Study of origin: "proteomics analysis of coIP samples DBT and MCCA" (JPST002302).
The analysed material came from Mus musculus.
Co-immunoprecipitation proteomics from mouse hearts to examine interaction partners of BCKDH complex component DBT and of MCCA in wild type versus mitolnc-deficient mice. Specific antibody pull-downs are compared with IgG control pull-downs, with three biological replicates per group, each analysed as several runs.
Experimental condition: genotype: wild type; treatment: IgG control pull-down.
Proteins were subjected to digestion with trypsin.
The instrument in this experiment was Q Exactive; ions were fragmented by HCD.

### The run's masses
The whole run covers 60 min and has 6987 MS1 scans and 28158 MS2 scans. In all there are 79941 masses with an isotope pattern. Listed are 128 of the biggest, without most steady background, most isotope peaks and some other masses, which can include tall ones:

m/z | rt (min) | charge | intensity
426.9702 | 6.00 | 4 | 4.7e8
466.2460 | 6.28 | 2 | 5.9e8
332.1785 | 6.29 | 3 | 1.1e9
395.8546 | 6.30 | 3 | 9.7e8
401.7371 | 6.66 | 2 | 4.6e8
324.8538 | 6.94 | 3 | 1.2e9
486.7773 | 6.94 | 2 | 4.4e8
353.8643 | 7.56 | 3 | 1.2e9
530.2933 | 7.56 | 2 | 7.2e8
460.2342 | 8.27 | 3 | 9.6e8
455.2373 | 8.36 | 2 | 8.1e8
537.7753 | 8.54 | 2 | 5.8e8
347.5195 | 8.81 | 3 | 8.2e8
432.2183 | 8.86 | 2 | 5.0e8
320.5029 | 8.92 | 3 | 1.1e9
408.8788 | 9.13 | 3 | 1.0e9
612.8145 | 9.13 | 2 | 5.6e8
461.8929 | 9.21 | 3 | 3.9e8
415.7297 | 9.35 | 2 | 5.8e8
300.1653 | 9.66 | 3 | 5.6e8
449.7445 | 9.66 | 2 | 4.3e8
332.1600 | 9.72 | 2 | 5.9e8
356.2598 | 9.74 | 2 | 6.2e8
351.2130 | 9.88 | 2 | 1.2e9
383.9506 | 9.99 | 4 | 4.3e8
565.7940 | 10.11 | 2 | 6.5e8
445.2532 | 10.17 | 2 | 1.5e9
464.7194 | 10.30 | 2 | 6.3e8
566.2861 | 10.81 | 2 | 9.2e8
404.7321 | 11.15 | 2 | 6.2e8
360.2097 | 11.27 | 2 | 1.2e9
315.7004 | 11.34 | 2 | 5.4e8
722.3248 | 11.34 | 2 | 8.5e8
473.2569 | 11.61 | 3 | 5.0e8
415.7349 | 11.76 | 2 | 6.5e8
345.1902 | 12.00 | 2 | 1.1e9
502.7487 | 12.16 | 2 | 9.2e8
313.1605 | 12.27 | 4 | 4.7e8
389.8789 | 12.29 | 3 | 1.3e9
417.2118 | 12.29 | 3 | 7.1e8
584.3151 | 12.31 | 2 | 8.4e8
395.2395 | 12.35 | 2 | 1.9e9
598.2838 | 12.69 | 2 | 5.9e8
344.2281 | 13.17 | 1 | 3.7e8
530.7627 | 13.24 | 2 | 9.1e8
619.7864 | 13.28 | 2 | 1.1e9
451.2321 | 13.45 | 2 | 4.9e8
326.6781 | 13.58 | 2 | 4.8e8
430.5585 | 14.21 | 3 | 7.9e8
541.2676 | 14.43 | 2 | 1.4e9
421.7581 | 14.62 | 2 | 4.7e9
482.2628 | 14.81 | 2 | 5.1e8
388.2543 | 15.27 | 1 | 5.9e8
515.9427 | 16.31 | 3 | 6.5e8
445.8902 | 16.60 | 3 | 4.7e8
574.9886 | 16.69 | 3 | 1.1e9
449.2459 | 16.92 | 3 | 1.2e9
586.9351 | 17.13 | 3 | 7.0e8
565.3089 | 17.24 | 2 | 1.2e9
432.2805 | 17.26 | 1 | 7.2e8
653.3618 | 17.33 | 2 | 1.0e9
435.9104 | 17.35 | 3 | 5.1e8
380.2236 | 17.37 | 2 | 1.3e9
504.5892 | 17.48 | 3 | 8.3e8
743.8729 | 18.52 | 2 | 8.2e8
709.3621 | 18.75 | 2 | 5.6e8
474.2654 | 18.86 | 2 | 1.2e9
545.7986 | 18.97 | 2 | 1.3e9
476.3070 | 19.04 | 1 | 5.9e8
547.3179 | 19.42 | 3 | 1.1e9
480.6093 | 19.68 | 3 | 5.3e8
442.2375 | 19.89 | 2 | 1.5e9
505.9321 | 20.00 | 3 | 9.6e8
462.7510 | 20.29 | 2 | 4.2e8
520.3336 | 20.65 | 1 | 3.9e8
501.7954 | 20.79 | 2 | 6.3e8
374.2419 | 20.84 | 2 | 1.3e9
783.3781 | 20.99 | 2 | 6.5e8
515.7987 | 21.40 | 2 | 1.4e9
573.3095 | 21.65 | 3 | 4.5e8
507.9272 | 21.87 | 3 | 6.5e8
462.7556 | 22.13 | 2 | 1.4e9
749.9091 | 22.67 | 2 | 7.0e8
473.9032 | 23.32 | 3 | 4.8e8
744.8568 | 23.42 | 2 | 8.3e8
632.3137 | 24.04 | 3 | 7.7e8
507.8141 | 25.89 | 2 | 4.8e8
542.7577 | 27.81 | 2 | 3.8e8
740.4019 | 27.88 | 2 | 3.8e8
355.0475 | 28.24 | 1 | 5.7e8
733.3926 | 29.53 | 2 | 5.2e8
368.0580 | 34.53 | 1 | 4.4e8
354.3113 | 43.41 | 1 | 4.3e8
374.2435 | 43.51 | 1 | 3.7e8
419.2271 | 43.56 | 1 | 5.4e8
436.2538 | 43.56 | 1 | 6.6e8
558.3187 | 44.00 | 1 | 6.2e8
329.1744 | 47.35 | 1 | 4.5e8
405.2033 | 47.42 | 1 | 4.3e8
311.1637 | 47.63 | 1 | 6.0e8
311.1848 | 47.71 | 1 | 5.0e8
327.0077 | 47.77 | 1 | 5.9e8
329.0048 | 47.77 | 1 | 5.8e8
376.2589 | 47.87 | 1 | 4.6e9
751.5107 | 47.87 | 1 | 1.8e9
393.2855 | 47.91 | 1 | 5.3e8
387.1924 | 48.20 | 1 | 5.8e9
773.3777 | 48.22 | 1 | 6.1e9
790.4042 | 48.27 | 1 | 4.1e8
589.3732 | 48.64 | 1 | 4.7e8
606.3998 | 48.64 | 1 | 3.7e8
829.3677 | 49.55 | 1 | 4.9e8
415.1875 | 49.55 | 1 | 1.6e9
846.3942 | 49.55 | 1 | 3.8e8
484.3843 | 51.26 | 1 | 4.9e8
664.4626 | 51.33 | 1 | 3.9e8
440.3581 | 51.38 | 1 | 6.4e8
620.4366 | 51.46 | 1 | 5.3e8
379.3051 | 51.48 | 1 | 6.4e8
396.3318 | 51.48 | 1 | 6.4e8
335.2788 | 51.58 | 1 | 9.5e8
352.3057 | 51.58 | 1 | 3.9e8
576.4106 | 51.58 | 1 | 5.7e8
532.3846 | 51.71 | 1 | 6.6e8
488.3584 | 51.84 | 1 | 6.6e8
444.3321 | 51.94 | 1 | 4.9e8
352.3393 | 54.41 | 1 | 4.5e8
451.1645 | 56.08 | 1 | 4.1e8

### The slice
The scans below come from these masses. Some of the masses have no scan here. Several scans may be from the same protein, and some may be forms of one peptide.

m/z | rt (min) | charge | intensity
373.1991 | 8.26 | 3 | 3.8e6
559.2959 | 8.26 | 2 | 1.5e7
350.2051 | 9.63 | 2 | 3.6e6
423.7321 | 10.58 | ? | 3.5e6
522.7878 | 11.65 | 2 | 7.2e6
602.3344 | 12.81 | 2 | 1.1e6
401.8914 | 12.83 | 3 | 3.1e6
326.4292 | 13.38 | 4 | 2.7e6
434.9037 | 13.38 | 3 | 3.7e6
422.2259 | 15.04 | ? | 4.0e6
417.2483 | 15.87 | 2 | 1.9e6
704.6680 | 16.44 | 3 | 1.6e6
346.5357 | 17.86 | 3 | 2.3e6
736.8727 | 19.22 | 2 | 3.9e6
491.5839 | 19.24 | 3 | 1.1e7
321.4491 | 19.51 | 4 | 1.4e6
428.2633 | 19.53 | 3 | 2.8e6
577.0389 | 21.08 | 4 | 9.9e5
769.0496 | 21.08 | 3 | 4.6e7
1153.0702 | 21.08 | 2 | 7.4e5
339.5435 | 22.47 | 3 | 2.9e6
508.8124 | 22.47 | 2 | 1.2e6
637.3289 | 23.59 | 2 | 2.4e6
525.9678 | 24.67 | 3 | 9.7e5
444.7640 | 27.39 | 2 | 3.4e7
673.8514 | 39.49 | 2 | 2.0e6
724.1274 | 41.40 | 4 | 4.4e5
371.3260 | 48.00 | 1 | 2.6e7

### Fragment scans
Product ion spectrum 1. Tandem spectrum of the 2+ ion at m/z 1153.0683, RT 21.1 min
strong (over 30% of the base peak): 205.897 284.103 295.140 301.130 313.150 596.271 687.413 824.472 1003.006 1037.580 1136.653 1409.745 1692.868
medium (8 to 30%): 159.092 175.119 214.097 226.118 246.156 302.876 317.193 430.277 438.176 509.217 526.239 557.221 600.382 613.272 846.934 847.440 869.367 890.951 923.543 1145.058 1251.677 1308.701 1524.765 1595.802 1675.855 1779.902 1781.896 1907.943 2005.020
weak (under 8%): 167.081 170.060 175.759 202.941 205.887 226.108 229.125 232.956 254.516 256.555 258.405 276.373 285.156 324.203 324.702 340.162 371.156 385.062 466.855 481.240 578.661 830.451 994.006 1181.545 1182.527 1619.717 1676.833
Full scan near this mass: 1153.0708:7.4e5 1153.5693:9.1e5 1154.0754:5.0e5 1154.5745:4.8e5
Call: WNPGASPADTGDVNVHSGIIAAR
Assignment confidence: 99%
Annotation: 159.092 -> immonium W, 175.119 -> y1, 226.118 -> int. PGA, 246.156 -> y2, 284.103 -> b2-NH3, 301.130 -> b2, 313.150 -> int. PGAS, 317.193 -> y3, 340.162 -> int. NPGA, 371.156 -> int. SPAD, 430.277 -> y4, 438.176 -> b4-NH3, 481.240 -> int. PGASPA, 509.217 -> b5-NH3, 526.239 -> b5, 557.221 -> int. PADTGD, 600.382 -> y6, 613.272 -> b6, 687.413 -> y7, 824.472 -> y8, 846.934 -> y17++, 847.440 -> y17++ M+1, 923.543 -> y9, 994.006 -> y21-H2O++, 1003.006 -> y21++, 1037.580 -> y10, 1136.653 -> y11, 1251.677 -> y12, 1308.701 -> y13, 1409.745 -> y14, 1524.765 -> y15, 1595.802 -> y16, 1692.868 -> y17, 1779.902 -> y18, 1907.943 -> y20, 2005.020 -> y21

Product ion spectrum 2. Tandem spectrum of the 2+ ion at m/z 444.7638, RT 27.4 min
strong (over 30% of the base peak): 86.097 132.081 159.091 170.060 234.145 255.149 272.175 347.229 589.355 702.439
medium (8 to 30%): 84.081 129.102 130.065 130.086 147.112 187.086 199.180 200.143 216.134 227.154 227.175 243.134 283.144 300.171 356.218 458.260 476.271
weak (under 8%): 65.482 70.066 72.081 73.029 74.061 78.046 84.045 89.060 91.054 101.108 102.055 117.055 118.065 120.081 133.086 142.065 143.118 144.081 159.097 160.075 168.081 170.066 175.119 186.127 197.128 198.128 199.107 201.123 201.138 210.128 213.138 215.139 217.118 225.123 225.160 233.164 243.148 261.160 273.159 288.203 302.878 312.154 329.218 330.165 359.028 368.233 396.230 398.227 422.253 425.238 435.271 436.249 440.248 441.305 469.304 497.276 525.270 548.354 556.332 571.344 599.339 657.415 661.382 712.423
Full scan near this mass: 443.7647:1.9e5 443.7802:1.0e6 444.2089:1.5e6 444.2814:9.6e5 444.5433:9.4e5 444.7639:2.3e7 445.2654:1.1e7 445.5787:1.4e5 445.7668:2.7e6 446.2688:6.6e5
Call: WLLELSK
Assignment confidence: 99%
Annotation: 84.045 -> immonium E-H2O, 84.081 -> immonium K-NH3, 86.097 -> immonium L/I, 101.108 -> immonium K, 102.055 -> immonium E, 129.102 -> y1-H2O, 130.086 -> y1-NH3, 147.112 -> y1, 159.091 -> immonium W, 199.180 -> int. LL-CO, 201.123 -> int. LS, 215.139 -> int. LE-CO, 216.134 -> y2-H2O, 217.118 -> y2-NH3, 225.123 -> int. LE-H2O, 227.175 -> int. LL, 234.145 -> y2, 243.134 -> int. LE, 272.175 -> a2, 300.171 -> b2, 312.154 -> int. ELS-H2O, 329.218 -> y3-H2O, 330.165 -> int. ELS, 347.229 -> y3, 356.218 -> int. LLE, 436.249 -> p-NH3++, 458.260 -> y4-H2O, 469.304 -> int. LLEL, 476.271 -> y4, 571.344 -> y5-H2O, 589.355 -> y5, 702.439 -> y6

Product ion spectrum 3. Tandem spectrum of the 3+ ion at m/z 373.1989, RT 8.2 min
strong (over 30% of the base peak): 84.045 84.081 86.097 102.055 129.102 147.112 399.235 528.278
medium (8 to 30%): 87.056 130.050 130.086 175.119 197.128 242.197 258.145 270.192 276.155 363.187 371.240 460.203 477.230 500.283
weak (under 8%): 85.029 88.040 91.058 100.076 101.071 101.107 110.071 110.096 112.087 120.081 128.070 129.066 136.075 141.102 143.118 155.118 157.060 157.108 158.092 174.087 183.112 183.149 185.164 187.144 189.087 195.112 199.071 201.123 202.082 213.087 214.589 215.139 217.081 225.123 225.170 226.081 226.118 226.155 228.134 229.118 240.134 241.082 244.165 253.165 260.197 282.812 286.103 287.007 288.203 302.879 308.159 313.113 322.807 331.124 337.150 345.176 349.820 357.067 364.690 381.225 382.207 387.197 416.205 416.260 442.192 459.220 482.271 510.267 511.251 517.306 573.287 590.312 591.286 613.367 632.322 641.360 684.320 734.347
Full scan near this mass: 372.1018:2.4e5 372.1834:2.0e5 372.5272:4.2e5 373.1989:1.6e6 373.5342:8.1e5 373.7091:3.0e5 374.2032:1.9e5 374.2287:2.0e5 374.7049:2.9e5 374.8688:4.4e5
Call: RLEELNSEK
Assignment confidence: 99%
Annotation: 84.045 -> immonium E-H2O, 84.081 -> immonium K-NH3, 86.097 -> immonium L/I, 87.056 -> immonium N, 101.107 -> immonium K, 102.055 -> immonium E, 112.087 -> immonium R-NH3, 129.102 -> y1-H2O, 130.086 -> y1-NH3, 147.112 -> y1, 174.087 -> int. NS-CO, 189.087 -> int. SE-CO, 199.071 -> int. SE-H2O, 202.082 -> int. NS, 217.081 -> int. SE, 228.134 -> int. LN, 242.197 -> a2, 253.165 -> b2-NH3, 258.145 -> y2-H2O, 270.192 -> b2, 276.155 -> y2, 313.113 -> int. NSE-H2O, 331.124 -> int. NSE, 345.176 -> y3-H2O, 363.187 -> y3, 371.240 -> a3, 381.225 -> b3-H2O, 382.207 -> b3-NH3, 399.235 -> b3, 459.220 -> y4-H2O, 460.203 -> y4-NH3, 477.230 -> y4, 500.283 -> a4, 510.267 -> b4-H2O, 511.251 -> b4-NH3, 528.278 -> b4, 573.287 -> y5-NH3, 590.312 -> y5, 613.367 -> a5, 641.360 -> b5

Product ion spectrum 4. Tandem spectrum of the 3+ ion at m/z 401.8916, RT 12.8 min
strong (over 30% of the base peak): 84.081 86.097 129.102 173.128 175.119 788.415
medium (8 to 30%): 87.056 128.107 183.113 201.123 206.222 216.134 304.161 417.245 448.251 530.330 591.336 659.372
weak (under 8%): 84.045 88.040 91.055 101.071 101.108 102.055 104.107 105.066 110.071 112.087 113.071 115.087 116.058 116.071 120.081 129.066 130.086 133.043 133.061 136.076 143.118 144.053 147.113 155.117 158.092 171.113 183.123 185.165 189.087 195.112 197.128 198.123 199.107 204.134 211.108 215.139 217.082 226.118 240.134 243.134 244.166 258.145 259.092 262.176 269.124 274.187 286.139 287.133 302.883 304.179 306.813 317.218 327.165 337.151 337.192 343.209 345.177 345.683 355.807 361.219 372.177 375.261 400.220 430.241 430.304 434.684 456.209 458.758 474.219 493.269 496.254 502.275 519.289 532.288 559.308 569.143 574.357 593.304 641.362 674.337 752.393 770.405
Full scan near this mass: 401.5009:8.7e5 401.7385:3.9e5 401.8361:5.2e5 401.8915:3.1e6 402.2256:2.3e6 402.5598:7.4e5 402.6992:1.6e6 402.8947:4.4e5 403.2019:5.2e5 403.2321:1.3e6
Call: SISKEEILER
Assignment confidence: 99%
Annotation: 84.045 -> immonium E-H2O, 84.081 -> immonium K-NH3, 86.097 -> immonium L/I, 101.108 -> immonium K, 102.055 -> immonium E, 112.087 -> immonium R-NH3, 158.092 -> y1-NH3, 173.128 -> a2, 175.119 -> y1, 183.113 -> b2-H2O, 198.123 -> int. SK-H2O, 201.123 -> b2, 215.139 -> int. EI-CO, 216.134 -> int. SK, 240.134 -> int. KE-H2O, 243.134 -> int. EI, 258.145 -> int. KE, 259.092 -> int. EE, 287.133 -> y2-NH3, 304.161 -> y2, 327.165 -> int. SKE-H2O, 345.177 -> int. SKE, 372.177 -> int. EEI, 400.220 -> y3-NH3, 417.245 -> y3, 458.758 -> y7++, 474.219 -> int. SKEE, 493.269 -> y8-H2O++, 502.275 -> y8++, 530.330 -> y4, 641.362 -> y5-H2O, 659.372 -> y5, 674.337 -> b6, 788.415 -> y6

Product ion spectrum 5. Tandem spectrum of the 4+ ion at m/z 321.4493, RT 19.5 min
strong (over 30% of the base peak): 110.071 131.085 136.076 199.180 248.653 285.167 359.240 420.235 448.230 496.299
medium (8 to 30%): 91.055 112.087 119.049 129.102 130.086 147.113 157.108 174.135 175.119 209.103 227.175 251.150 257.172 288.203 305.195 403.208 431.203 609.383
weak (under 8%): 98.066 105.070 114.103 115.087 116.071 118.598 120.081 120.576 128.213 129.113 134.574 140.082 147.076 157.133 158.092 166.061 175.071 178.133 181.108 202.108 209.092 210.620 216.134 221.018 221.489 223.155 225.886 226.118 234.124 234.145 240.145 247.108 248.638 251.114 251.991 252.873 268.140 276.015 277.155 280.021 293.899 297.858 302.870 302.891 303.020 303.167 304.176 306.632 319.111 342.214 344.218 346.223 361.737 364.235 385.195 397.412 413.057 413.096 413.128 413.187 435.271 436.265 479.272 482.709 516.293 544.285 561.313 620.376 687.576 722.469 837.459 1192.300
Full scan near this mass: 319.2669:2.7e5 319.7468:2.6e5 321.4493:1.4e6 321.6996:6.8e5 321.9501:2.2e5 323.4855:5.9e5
Call: RQYLLLHALR
Assignment confidence: 99%
Annotation: 110.071 -> immonium H, 112.087 -> immonium R-NH3, 129.113 -> a1, 134.574 -> b2-NH3++, 136.076 -> immonium Y, 157.108 -> y1-H2O, 158.092 -> y1-NH3, 175.119 -> y1, 181.108 -> int. HA-CO, 199.180 -> int. LL-CO, 209.103 -> int. HA, 223.155 -> int. LH-CO, 227.175 -> int. LL, 248.653 -> y4++, 251.150 -> int. LH, 257.172 -> a2, 268.140 -> b2-NH3, 277.155 -> int. YL, 285.167 -> b2, 288.203 -> y2, 305.195 -> y5++, 342.214 -> y3-NH3, 359.240 -> y3, 361.737 -> y6++, 364.235 -> int. LLH, 420.235 -> a3, 431.203 -> b3-NH3, 435.271 -> int. LLHA, 448.230 -> b3, 479.272 -> y4-NH3, 496.299 -> y4, 544.285 -> b4-NH3, 561.313 -> b4, 609.383 -> y5, 722.469 -> y6

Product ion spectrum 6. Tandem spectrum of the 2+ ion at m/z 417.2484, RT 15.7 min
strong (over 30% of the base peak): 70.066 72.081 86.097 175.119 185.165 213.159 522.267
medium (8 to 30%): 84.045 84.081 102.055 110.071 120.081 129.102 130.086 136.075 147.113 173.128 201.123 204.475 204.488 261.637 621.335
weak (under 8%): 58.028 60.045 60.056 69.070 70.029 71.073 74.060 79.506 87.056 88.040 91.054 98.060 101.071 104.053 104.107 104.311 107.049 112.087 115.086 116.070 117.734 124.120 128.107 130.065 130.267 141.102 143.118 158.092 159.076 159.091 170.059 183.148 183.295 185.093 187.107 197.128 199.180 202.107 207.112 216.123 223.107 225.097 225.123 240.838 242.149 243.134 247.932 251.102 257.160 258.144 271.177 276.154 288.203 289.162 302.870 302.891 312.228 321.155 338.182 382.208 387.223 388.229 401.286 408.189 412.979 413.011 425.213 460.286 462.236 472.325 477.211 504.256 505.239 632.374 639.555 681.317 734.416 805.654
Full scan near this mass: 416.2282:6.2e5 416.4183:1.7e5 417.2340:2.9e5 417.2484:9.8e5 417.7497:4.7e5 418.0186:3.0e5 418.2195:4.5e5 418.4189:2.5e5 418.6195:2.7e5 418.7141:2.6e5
Call: VLVPSYR
Assignment confidence: 99%
Annotation: 60.045 -> immonium S, 70.066 -> immonium P, 72.081 -> immonium V, 86.097 -> immonium L/I, 112.087 -> immonium R-NH3, 136.075 -> immonium Y, 158.092 -> y1-NH3, 175.119 -> y1, 185.093 -> int. PS, 185.165 -> a2, 197.128 -> int. VP, 213.159 -> b2, 223.107 -> int. SY-CO, 251.102 -> int. SY, 261.637 -> y4++, 312.228 -> b3, 321.155 -> y2-NH3, 338.182 -> y2, 408.189 -> y3-NH3, 425.213 -> y3, 504.256 -> y4-H2O, 505.239 -> y4-NH3, 522.267 -> y4, 621.335 -> y5, 734.416 -> y6

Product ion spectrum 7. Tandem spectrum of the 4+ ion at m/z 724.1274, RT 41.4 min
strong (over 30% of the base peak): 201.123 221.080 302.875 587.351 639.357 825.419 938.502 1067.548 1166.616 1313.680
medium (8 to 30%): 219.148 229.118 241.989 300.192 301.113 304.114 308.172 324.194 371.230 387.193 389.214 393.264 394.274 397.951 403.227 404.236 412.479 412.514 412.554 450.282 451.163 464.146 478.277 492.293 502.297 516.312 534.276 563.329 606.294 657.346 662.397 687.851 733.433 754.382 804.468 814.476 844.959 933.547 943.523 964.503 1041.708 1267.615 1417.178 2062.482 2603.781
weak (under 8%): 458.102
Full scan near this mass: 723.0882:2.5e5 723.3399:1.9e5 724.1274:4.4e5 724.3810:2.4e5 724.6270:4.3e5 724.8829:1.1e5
Call: TVVALGHLAAAC(cam)STDLFVELADHLVDR
Assignment confidence: 99%
Annotation: 201.123 -> b2, 229.118 -> int. DL, 300.192 -> b3, 304.114 -> int. STD, 308.172 -> int. LGH, 371.230 -> b4, 389.214 -> y3, 464.146 -> int. C(cam)STD, 502.297 -> y4, 534.276 -> y9++, 639.357 -> y5, 657.346 -> y11++, 754.382 -> y6, 825.419 -> y7, 933.547 -> b10, 938.502 -> y8, 1067.548 -> y9, 1166.616 -> y10, 1313.680 -> y11

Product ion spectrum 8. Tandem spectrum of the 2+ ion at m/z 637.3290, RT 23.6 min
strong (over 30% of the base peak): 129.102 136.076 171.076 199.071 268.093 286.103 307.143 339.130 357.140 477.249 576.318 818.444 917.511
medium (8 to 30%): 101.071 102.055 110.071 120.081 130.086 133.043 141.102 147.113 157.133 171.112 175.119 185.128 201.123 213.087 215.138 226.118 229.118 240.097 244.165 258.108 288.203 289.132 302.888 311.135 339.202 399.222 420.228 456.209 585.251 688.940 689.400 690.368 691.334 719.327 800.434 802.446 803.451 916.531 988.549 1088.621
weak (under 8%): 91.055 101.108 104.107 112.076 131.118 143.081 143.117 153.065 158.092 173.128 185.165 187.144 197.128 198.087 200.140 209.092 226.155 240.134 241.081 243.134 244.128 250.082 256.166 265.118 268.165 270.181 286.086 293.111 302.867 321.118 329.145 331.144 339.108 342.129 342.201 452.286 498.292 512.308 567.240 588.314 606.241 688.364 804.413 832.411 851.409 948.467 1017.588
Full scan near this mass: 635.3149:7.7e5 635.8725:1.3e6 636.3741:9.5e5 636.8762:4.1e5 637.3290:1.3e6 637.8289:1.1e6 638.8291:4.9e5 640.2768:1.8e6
Call: (+26)-DGSAVEIVGLC(cam)K
Assignment confidence: 90%
Annotation: 101.108 -> immonium K, 102.055 -> immonium E, 129.102 -> y1-H2O, 130.086 -> y1-NH3, 133.043 -> immonium C(cam), 143.117 -> int. AV-CO, 147.113 -> y1, 171.076 -> a2, 171.112 -> int. AV, 199.071 -> b2, 201.123 -> int. VE-CO, 215.138 -> int. EI-CO, 229.118 -> int. VE, 243.134 -> int. EI, 258.108 -> a3, 268.093 -> b3-H2O, 270.181 -> int. IVG, 286.103 -> b3, 289.132 -> y2-H2O, 307.143 -> y2, 329.145 -> a4, 331.144 -> int. GLC(cam), 339.130 -> b4-H2O, 342.201 -> int. VEI, 357.140 -> b4, 399.222 -> int. EIVG, 420.228 -> y3, 456.209 -> b5, 477.249 -> y4, 567.240 -> b6-H2O, 576.318 -> y5, 585.251 -> b6, 689.400 -> y6, 800.434 -> y7-H2O, 818.444 -> y7, 917.511 -> y8, 988.549 -> y9

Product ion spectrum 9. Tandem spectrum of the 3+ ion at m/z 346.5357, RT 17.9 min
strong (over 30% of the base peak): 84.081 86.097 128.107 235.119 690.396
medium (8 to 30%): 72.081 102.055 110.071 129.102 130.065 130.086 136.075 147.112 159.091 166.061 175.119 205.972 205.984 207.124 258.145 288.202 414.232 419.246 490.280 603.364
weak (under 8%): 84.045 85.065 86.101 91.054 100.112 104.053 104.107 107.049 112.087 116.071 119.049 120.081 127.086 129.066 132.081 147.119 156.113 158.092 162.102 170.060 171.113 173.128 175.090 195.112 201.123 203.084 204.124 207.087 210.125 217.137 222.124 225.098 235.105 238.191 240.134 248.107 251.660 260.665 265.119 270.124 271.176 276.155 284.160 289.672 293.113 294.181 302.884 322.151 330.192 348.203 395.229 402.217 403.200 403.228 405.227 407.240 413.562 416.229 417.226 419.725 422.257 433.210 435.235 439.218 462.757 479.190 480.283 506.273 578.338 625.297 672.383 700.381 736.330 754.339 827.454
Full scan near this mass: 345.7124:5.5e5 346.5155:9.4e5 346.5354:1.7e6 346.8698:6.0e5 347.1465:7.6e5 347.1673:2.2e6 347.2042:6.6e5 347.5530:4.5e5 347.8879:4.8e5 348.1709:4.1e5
Call: LPHSLAMIR
Assignment confidence: 99%
Annotation: 86.097 -> immonium L/I, 104.053 -> immonium M, 110.071 -> immonium H, 112.087 -> immonium R-NH3, 158.092 -> y1-NH3, 175.119 -> y1, 210.125 -> y3++, 271.176 -> y2-NH3, 288.202 -> y2, 322.151 -> int. PHS, 330.192 -> b3-H2O, 348.203 -> b3, 402.217 -> y3-NH3, 403.200 -> int. SLAM, 405.227 -> y7-H2O++, 407.240 -> a4, 414.232 -> y7++, 417.226 -> b4-H2O, 419.246 -> y3, 435.235 -> b4, 462.757 -> y8++, 490.280 -> y4, 506.273 -> int. PHSLA, 603.364 -> y5, 672.383 -> y6-H2O, 690.396 -> y6, 827.454 -> y7

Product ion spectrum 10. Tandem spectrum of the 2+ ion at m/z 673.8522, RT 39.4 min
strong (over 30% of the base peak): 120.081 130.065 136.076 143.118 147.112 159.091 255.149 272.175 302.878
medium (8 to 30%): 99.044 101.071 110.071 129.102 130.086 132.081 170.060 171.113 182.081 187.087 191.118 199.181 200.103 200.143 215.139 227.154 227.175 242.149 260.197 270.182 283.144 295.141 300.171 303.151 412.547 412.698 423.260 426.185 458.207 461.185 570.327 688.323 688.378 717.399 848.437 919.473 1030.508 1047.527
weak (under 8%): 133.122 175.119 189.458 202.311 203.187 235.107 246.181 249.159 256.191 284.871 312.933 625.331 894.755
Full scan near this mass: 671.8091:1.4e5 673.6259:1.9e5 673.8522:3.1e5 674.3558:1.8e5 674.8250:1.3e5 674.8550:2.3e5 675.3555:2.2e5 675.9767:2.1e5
Call: WLQAMFFYLK
Assignment confidence: 99%
Annotation: 101.071 -> immonium Q, 120.081 -> immonium F, 129.102 -> y1-H2O, 130.086 -> y1-NH3, 136.076 -> immonium Y, 147.112 -> y1, 159.091 -> immonium W, 200.103 -> int. QA, 242.149 -> int. LQ, 260.197 -> y2, 272.175 -> a2, 295.141 -> int. FF, 300.171 -> b2, 423.260 -> y3, 426.185 -> int. MFF, 458.207 -> int. FFY, 570.327 -> y4, 717.399 -> y5, 848.437 -> y6, 919.473 -> y7, 1030.508 -> y8-NH3, 1047.527 -> y8

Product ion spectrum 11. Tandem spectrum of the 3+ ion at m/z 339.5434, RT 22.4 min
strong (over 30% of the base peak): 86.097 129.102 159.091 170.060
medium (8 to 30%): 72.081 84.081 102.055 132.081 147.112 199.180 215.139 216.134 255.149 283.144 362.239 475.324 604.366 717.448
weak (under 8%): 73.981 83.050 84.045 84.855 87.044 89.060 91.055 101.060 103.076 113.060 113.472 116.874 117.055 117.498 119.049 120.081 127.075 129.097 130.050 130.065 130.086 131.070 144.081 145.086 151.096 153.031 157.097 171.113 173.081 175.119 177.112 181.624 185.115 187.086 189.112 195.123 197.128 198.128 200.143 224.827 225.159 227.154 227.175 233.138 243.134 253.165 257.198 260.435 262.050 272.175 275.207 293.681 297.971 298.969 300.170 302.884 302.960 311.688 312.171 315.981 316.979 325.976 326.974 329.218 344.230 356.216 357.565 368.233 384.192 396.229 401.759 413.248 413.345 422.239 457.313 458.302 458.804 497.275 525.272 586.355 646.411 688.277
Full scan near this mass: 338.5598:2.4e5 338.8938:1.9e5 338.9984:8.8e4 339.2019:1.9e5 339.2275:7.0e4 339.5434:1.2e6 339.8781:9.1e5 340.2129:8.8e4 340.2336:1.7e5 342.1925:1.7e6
Relative to scan 2, the neutral mass is about 128.10 Da heavier. Shared peaks include that scan's b2 and y1. Shifted by that mass: scan 2's y2 to 362.239 (y3 here), y3 to 475.324 (y4 here), y4 to 604.366 (y5 here), y5 to 717.448 (y6 here).
Call: WLLELSKK
Assignment confidence: 99%
Annotation: 84.045 -> immonium E-H2O, 84.081 -> immonium K-NH3, 86.097 -> immonium L/I, 102.055 -> immonium E, 129.102 -> y1-H2O, 130.086 -> y1-NH3, 147.112 -> y1, 159.091 -> immonium W, 181.624 -> y3++, 257.198 -> y2-H2O, 272.175 -> a2, 275.207 -> y2, 293.681 -> y5-H2O++, 300.170 -> b2, 329.218 -> int. LSK, 344.230 -> y3-H2O, 356.216 -> int. LLE, 362.239 -> y3, 457.313 -> y4-H2O, 475.324 -> y4, 586.355 -> y5-H2O, 604.366 -> y5, 717.448 -> y6

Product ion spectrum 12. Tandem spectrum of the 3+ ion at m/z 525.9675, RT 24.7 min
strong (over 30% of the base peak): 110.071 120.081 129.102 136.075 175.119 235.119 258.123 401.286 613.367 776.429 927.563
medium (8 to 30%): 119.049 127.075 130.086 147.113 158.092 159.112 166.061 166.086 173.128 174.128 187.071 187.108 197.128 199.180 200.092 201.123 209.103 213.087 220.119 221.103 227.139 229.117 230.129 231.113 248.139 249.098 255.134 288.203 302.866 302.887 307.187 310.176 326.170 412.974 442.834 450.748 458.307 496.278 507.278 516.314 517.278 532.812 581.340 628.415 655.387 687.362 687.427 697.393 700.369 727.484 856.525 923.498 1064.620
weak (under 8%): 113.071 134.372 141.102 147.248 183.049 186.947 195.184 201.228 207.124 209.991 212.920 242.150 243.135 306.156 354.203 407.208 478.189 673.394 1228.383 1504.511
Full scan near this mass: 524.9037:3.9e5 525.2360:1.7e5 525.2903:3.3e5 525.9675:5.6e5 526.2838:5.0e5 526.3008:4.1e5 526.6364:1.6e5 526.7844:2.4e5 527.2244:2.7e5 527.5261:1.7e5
Call: VSLDPHAQ(deam)VAVGILR
Assignment confidence: 99%
Annotation: 110.071 -> immonium H, 158.092 -> y1-NH3, 159.112 -> a2, 175.119 -> y1, 187.108 -> b2, 288.203 -> y2, 306.156 -> int. PHA, 326.170 -> int. LDP, 401.286 -> y3, 458.307 -> y4, 532.812 -> y10++, 581.340 -> y11++, 628.415 -> y6, 727.484 -> y7, 856.525 -> y8, 927.563 -> y9, 1064.620 -> y10

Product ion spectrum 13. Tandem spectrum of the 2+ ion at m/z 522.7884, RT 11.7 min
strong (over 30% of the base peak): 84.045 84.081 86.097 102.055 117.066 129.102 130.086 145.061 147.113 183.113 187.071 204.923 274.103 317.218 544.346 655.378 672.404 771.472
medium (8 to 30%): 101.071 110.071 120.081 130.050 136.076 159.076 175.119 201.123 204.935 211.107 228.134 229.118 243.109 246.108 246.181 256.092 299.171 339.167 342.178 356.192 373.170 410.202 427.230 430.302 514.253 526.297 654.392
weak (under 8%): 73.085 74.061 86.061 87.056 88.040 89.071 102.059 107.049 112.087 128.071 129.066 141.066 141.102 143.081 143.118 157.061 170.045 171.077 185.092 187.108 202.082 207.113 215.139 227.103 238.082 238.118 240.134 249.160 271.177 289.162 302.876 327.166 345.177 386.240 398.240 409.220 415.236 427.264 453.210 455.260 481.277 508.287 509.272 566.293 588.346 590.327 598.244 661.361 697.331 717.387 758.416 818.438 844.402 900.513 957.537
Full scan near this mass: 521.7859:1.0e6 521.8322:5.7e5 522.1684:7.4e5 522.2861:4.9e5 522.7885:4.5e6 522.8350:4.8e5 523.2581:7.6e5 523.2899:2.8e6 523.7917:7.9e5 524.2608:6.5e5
Call: SGEVQNLAVK
Assignment confidence: 99%
Annotation: 84.045 -> immonium E-H2O, 84.081 -> immonium K-NH3, 86.097 -> immonium L/I, 87.056 -> immonium N, 101.071 -> immonium Q, 102.055 -> immonium E, 117.066 -> a2, 129.102 -> y1-H2O, 130.086 -> y1-NH3, 145.061 -> b2, 147.113 -> y1, 159.076 -> int. GE-CO, 187.071 -> int. GE, 201.123 -> int. EV-CO, 211.107 -> int. EV-H2O, 228.134 -> int. VQ, 229.118 -> int. EV, 243.109 -> int. QN, 246.108 -> a3, 246.181 -> y2, 256.092 -> b3-H2O, 274.103 -> b3, 299.171 -> int. NLA, 317.218 -> y3, 342.178 -> int. VQN, 345.177 -> a4, 356.192 -> int. QNL, 373.170 -> b4, 386.240 -> y7++, 398.240 -> int. NLAV, 427.230 -> int. QNLA, 430.302 -> y4, 455.260 -> int. VQNL, 544.346 -> y5, 598.244 -> b6-NH3, 655.378 -> y6-NH3, 672.404 -> y6, 771.472 -> y7, 900.513 -> y8, 957.537 -> y9

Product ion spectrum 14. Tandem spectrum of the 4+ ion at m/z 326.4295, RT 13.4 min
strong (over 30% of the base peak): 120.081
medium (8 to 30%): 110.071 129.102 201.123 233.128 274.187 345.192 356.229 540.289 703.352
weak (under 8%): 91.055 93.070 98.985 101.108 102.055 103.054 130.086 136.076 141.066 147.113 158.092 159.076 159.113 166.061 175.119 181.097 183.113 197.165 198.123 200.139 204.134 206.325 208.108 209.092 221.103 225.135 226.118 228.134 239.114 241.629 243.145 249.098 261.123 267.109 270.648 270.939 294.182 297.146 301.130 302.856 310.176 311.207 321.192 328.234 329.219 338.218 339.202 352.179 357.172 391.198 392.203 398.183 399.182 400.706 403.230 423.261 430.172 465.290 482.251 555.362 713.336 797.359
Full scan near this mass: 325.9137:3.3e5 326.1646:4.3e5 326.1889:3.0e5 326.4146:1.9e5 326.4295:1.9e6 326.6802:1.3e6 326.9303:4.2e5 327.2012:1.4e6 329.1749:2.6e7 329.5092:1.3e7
Call: KNIFPYHEVR
Assignment confidence: 99%
Annotation: 101.108 -> a1, 102.055 -> immonium E, 110.071 -> immonium H, 120.081 -> immonium F, 136.076 -> immonium Y, 158.092 -> y1-NH3, 175.119 -> y1, 200.139 -> int. NI-CO, 225.135 -> b2-H2O, 226.118 -> b2-NH3, 228.134 -> int. NI, 233.128 -> int. PY-CO, 239.114 -> int. HE-CO, 243.145 -> b2, 249.098 -> int. HE-H2O, 261.123 -> int. PY, 267.109 -> int. HE, 270.648 -> y4++, 274.187 -> y2, 301.130 -> int. YH, 328.234 -> a3, 338.218 -> b3-H2O, 339.202 -> b3-NH3, 352.179 -> y5++, 356.229 -> b3, 392.203 -> y9+++, 398.183 -> int. PYH, 400.706 -> y6++, 403.230 -> y3, 430.172 -> int. YHE, 540.289 -> y4, 703.352 -> y5

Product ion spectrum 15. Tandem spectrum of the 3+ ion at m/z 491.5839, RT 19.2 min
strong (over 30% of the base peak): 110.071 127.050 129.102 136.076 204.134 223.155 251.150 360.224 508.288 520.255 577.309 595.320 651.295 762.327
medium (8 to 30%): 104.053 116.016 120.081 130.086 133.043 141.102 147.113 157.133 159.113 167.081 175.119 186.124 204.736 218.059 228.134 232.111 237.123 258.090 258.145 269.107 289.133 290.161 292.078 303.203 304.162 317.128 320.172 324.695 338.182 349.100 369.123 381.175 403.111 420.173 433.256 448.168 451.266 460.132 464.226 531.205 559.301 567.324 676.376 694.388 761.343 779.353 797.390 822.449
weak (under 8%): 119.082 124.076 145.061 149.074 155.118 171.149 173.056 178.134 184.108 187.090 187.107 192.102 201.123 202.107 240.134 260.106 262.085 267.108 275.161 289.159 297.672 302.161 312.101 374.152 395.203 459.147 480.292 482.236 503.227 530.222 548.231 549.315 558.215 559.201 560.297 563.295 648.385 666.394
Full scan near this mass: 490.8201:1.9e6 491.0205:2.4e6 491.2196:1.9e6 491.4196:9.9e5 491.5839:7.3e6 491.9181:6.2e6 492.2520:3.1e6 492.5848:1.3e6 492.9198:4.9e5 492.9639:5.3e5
Call: HLSLGSVQMC(cam)GVGK
Assignment confidence: 99%
Annotation: 104.053 -> immonium M, 110.071 -> immonium H, 127.050 -> int. GS-H2O, 129.102 -> y1-H2O, 130.086 -> y1-NH3, 133.043 -> immonium C(cam), 145.061 -> int. GS, 147.113 -> y1, 186.124 -> y2-H2O, 187.107 -> y2-NH3, 201.123 -> int. LS, 204.134 -> y2, 218.059 -> int. C(cam)G, 223.155 -> a2, 228.134 -> int. VQ, 232.111 -> int. QM-CO, 240.134 -> int. SLG-H2O, 251.150 -> b2, 258.145 -> int. SLG, 260.106 -> int. QM, 289.159 -> b6-H2O++, 292.078 -> int. MC(cam), 303.203 -> y3, 317.128 -> int. C(cam)GV, 320.172 -> b3-H2O, 338.182 -> b3, 349.100 -> int. MC(cam)G, 360.224 -> y4, 374.152 -> int. C(cam)GVG, 433.256 -> b4-H2O, 448.168 -> int. MC(cam)GV, 451.266 -> b4, 480.292 -> a5, 503.227 -> y5-NH3, 508.288 -> b5, 520.255 -> y5, 567.324 -> a6, 577.309 -> b6-H2O, 595.320 -> b6, 651.295 -> y6, 666.394 -> a7, 676.376 -> b7-H2O, 694.388 -> b7, 762.327 -> y7-NH3, 779.353 -> y7, 822.449 -> b8

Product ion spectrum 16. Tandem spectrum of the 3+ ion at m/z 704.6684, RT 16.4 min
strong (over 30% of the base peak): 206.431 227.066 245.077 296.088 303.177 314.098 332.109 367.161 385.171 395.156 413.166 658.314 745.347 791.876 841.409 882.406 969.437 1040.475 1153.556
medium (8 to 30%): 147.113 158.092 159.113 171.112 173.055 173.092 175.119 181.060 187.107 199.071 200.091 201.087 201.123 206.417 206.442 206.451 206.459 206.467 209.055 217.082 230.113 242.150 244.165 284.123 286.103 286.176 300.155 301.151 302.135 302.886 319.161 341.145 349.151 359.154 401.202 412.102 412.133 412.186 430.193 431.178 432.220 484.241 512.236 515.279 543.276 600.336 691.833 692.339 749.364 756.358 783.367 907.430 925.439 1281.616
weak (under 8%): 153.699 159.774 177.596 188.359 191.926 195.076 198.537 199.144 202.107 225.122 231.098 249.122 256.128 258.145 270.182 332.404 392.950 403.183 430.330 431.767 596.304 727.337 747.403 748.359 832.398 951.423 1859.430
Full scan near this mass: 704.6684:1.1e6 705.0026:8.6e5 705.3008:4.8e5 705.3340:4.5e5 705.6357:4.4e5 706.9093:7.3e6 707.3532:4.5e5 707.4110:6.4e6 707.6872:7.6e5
Call: EDSVVAETQLASHSPEEQR
Assignment confidence: 99%
Annotation: 158.092 -> y1-NH3, 159.113 -> int. SV-CO, 171.112 -> int. VA, 173.092 -> int. AE-CO, 175.119 -> y1, 187.107 -> int. SV, 199.144 -> int. VV, 201.087 -> int. AE, 217.082 -> a2, 227.066 -> b2-H2O, 230.113 -> int. TQ, 231.098 -> int. ET, 242.150 -> int. QL, 245.077 -> b2, 270.182 -> int. VVA, 284.123 -> int. DSV-H2O, 286.176 -> int. SVV, 300.155 -> int. VAE, 302.135 -> int. DSV, 303.177 -> y2, 314.098 -> b3-H2O, 332.109 -> b3, 341.145 -> int. ETQ-H2O, 359.154 -> int. ETQ, 401.202 -> int. DSVV, 403.183 -> a4, 413.166 -> b4-H2O, 430.193 -> int. AETQ, 431.178 -> b4, 432.220 -> y3, 512.236 -> b5-H2O, 658.314 -> y5, 691.833 -> y12++, 692.339 -> y12++ M+1, 727.337 -> y6-H2O, 745.347 -> y6, 756.358 -> y13++, 783.367 -> y14-NH3++, 791.876 -> y14++, 832.398 -> y15-H2O++, 841.409 -> y15++, 882.406 -> y7, 951.423 -> y8-H2O, 969.437 -> y8, 1040.475 -> y9, 1153.556 -> y10, 1281.616 -> y11

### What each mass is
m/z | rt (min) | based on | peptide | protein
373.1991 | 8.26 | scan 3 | RLEELNSEK | Agl
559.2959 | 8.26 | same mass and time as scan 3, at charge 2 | RLEELNSEK | Agl
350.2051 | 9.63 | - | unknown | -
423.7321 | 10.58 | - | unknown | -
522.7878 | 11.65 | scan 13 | SGEVQNLAVK | Cand2
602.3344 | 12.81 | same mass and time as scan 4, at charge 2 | SISKEEILER | Ehhadh
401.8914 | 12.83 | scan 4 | SISKEEILER | Ehhadh
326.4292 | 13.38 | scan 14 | KNIFPYHEVR | Agl
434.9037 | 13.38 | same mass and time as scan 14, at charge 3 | KNIFPYHEVR | Agl
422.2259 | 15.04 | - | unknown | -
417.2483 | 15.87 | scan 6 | VLVPSYR | Lmo7
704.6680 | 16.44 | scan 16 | EDSVVAETQLASHSPEEQR | Lmo7
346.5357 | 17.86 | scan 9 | LPHSLAMIR | Ehhadh
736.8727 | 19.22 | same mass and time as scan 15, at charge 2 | HLSLGSVQMC(cam)GVGK | Agl
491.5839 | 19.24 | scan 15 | HLSLGSVQMC(cam)GVGK | Agl
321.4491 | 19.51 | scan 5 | RQYLLLHALR | Cand2
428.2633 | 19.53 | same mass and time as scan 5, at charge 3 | RQYLLLHALR | Cand2
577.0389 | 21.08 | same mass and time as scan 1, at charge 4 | WNPGASPADTGDVNVHSGIIAAR | Agl
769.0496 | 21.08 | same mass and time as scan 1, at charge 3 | WNPGASPADTGDVNVHSGIIAAR | Agl
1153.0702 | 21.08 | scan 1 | WNPGASPADTGDVNVHSGIIAAR | Agl
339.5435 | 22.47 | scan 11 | WLLELSKK | Agl
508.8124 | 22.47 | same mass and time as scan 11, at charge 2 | WLLELSKK | Agl
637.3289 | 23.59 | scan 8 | (+26)-DGSAVEIVGLC(cam)K | Agl
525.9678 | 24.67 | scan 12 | VSLDPHAQ(deam)VAVGILR | Agl
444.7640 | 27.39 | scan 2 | WLLELSK | Agl
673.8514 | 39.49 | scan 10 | WLQAMFFYLK | Agl
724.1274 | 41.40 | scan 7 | TVVALGHLAAAC(cam)STDLFVELADHLVDR | Cand2
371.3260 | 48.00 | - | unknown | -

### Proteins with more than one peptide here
- Scans 1, 2, 3, 8, 10, 11, 12, 14 and 15: 9 peptides of Glycogen debranching enzyme (Agl, F8VPN4). These scans cover residues 377-385, 680-702, 850-864, 987-996, 1039-1052, 1280-1291 and 1296-1312 of its 1532 residues.
- Scans 4 and 9: 2 peptides of Peroxisomal bifunctional enzyme (Ehhadh, Q9DBM2). These scans cover residues 7-15 and 608-617 of its 718 residues.
- Scans 5, 7 and 13: 3 peptides of Cullin-associated NEDD8-dissociated protein 2 (Cand2, Q6ZQ73). These scans cover residues 61-70, 195-221 and 909-918 of its 1235 residues.
- Scans 6 and 16: 2 peptides of LIM domain only 7 (Lmo7, A0AAQ4VMW3). These scans cover residues 576-582 and 800-818 of its 1713 residues.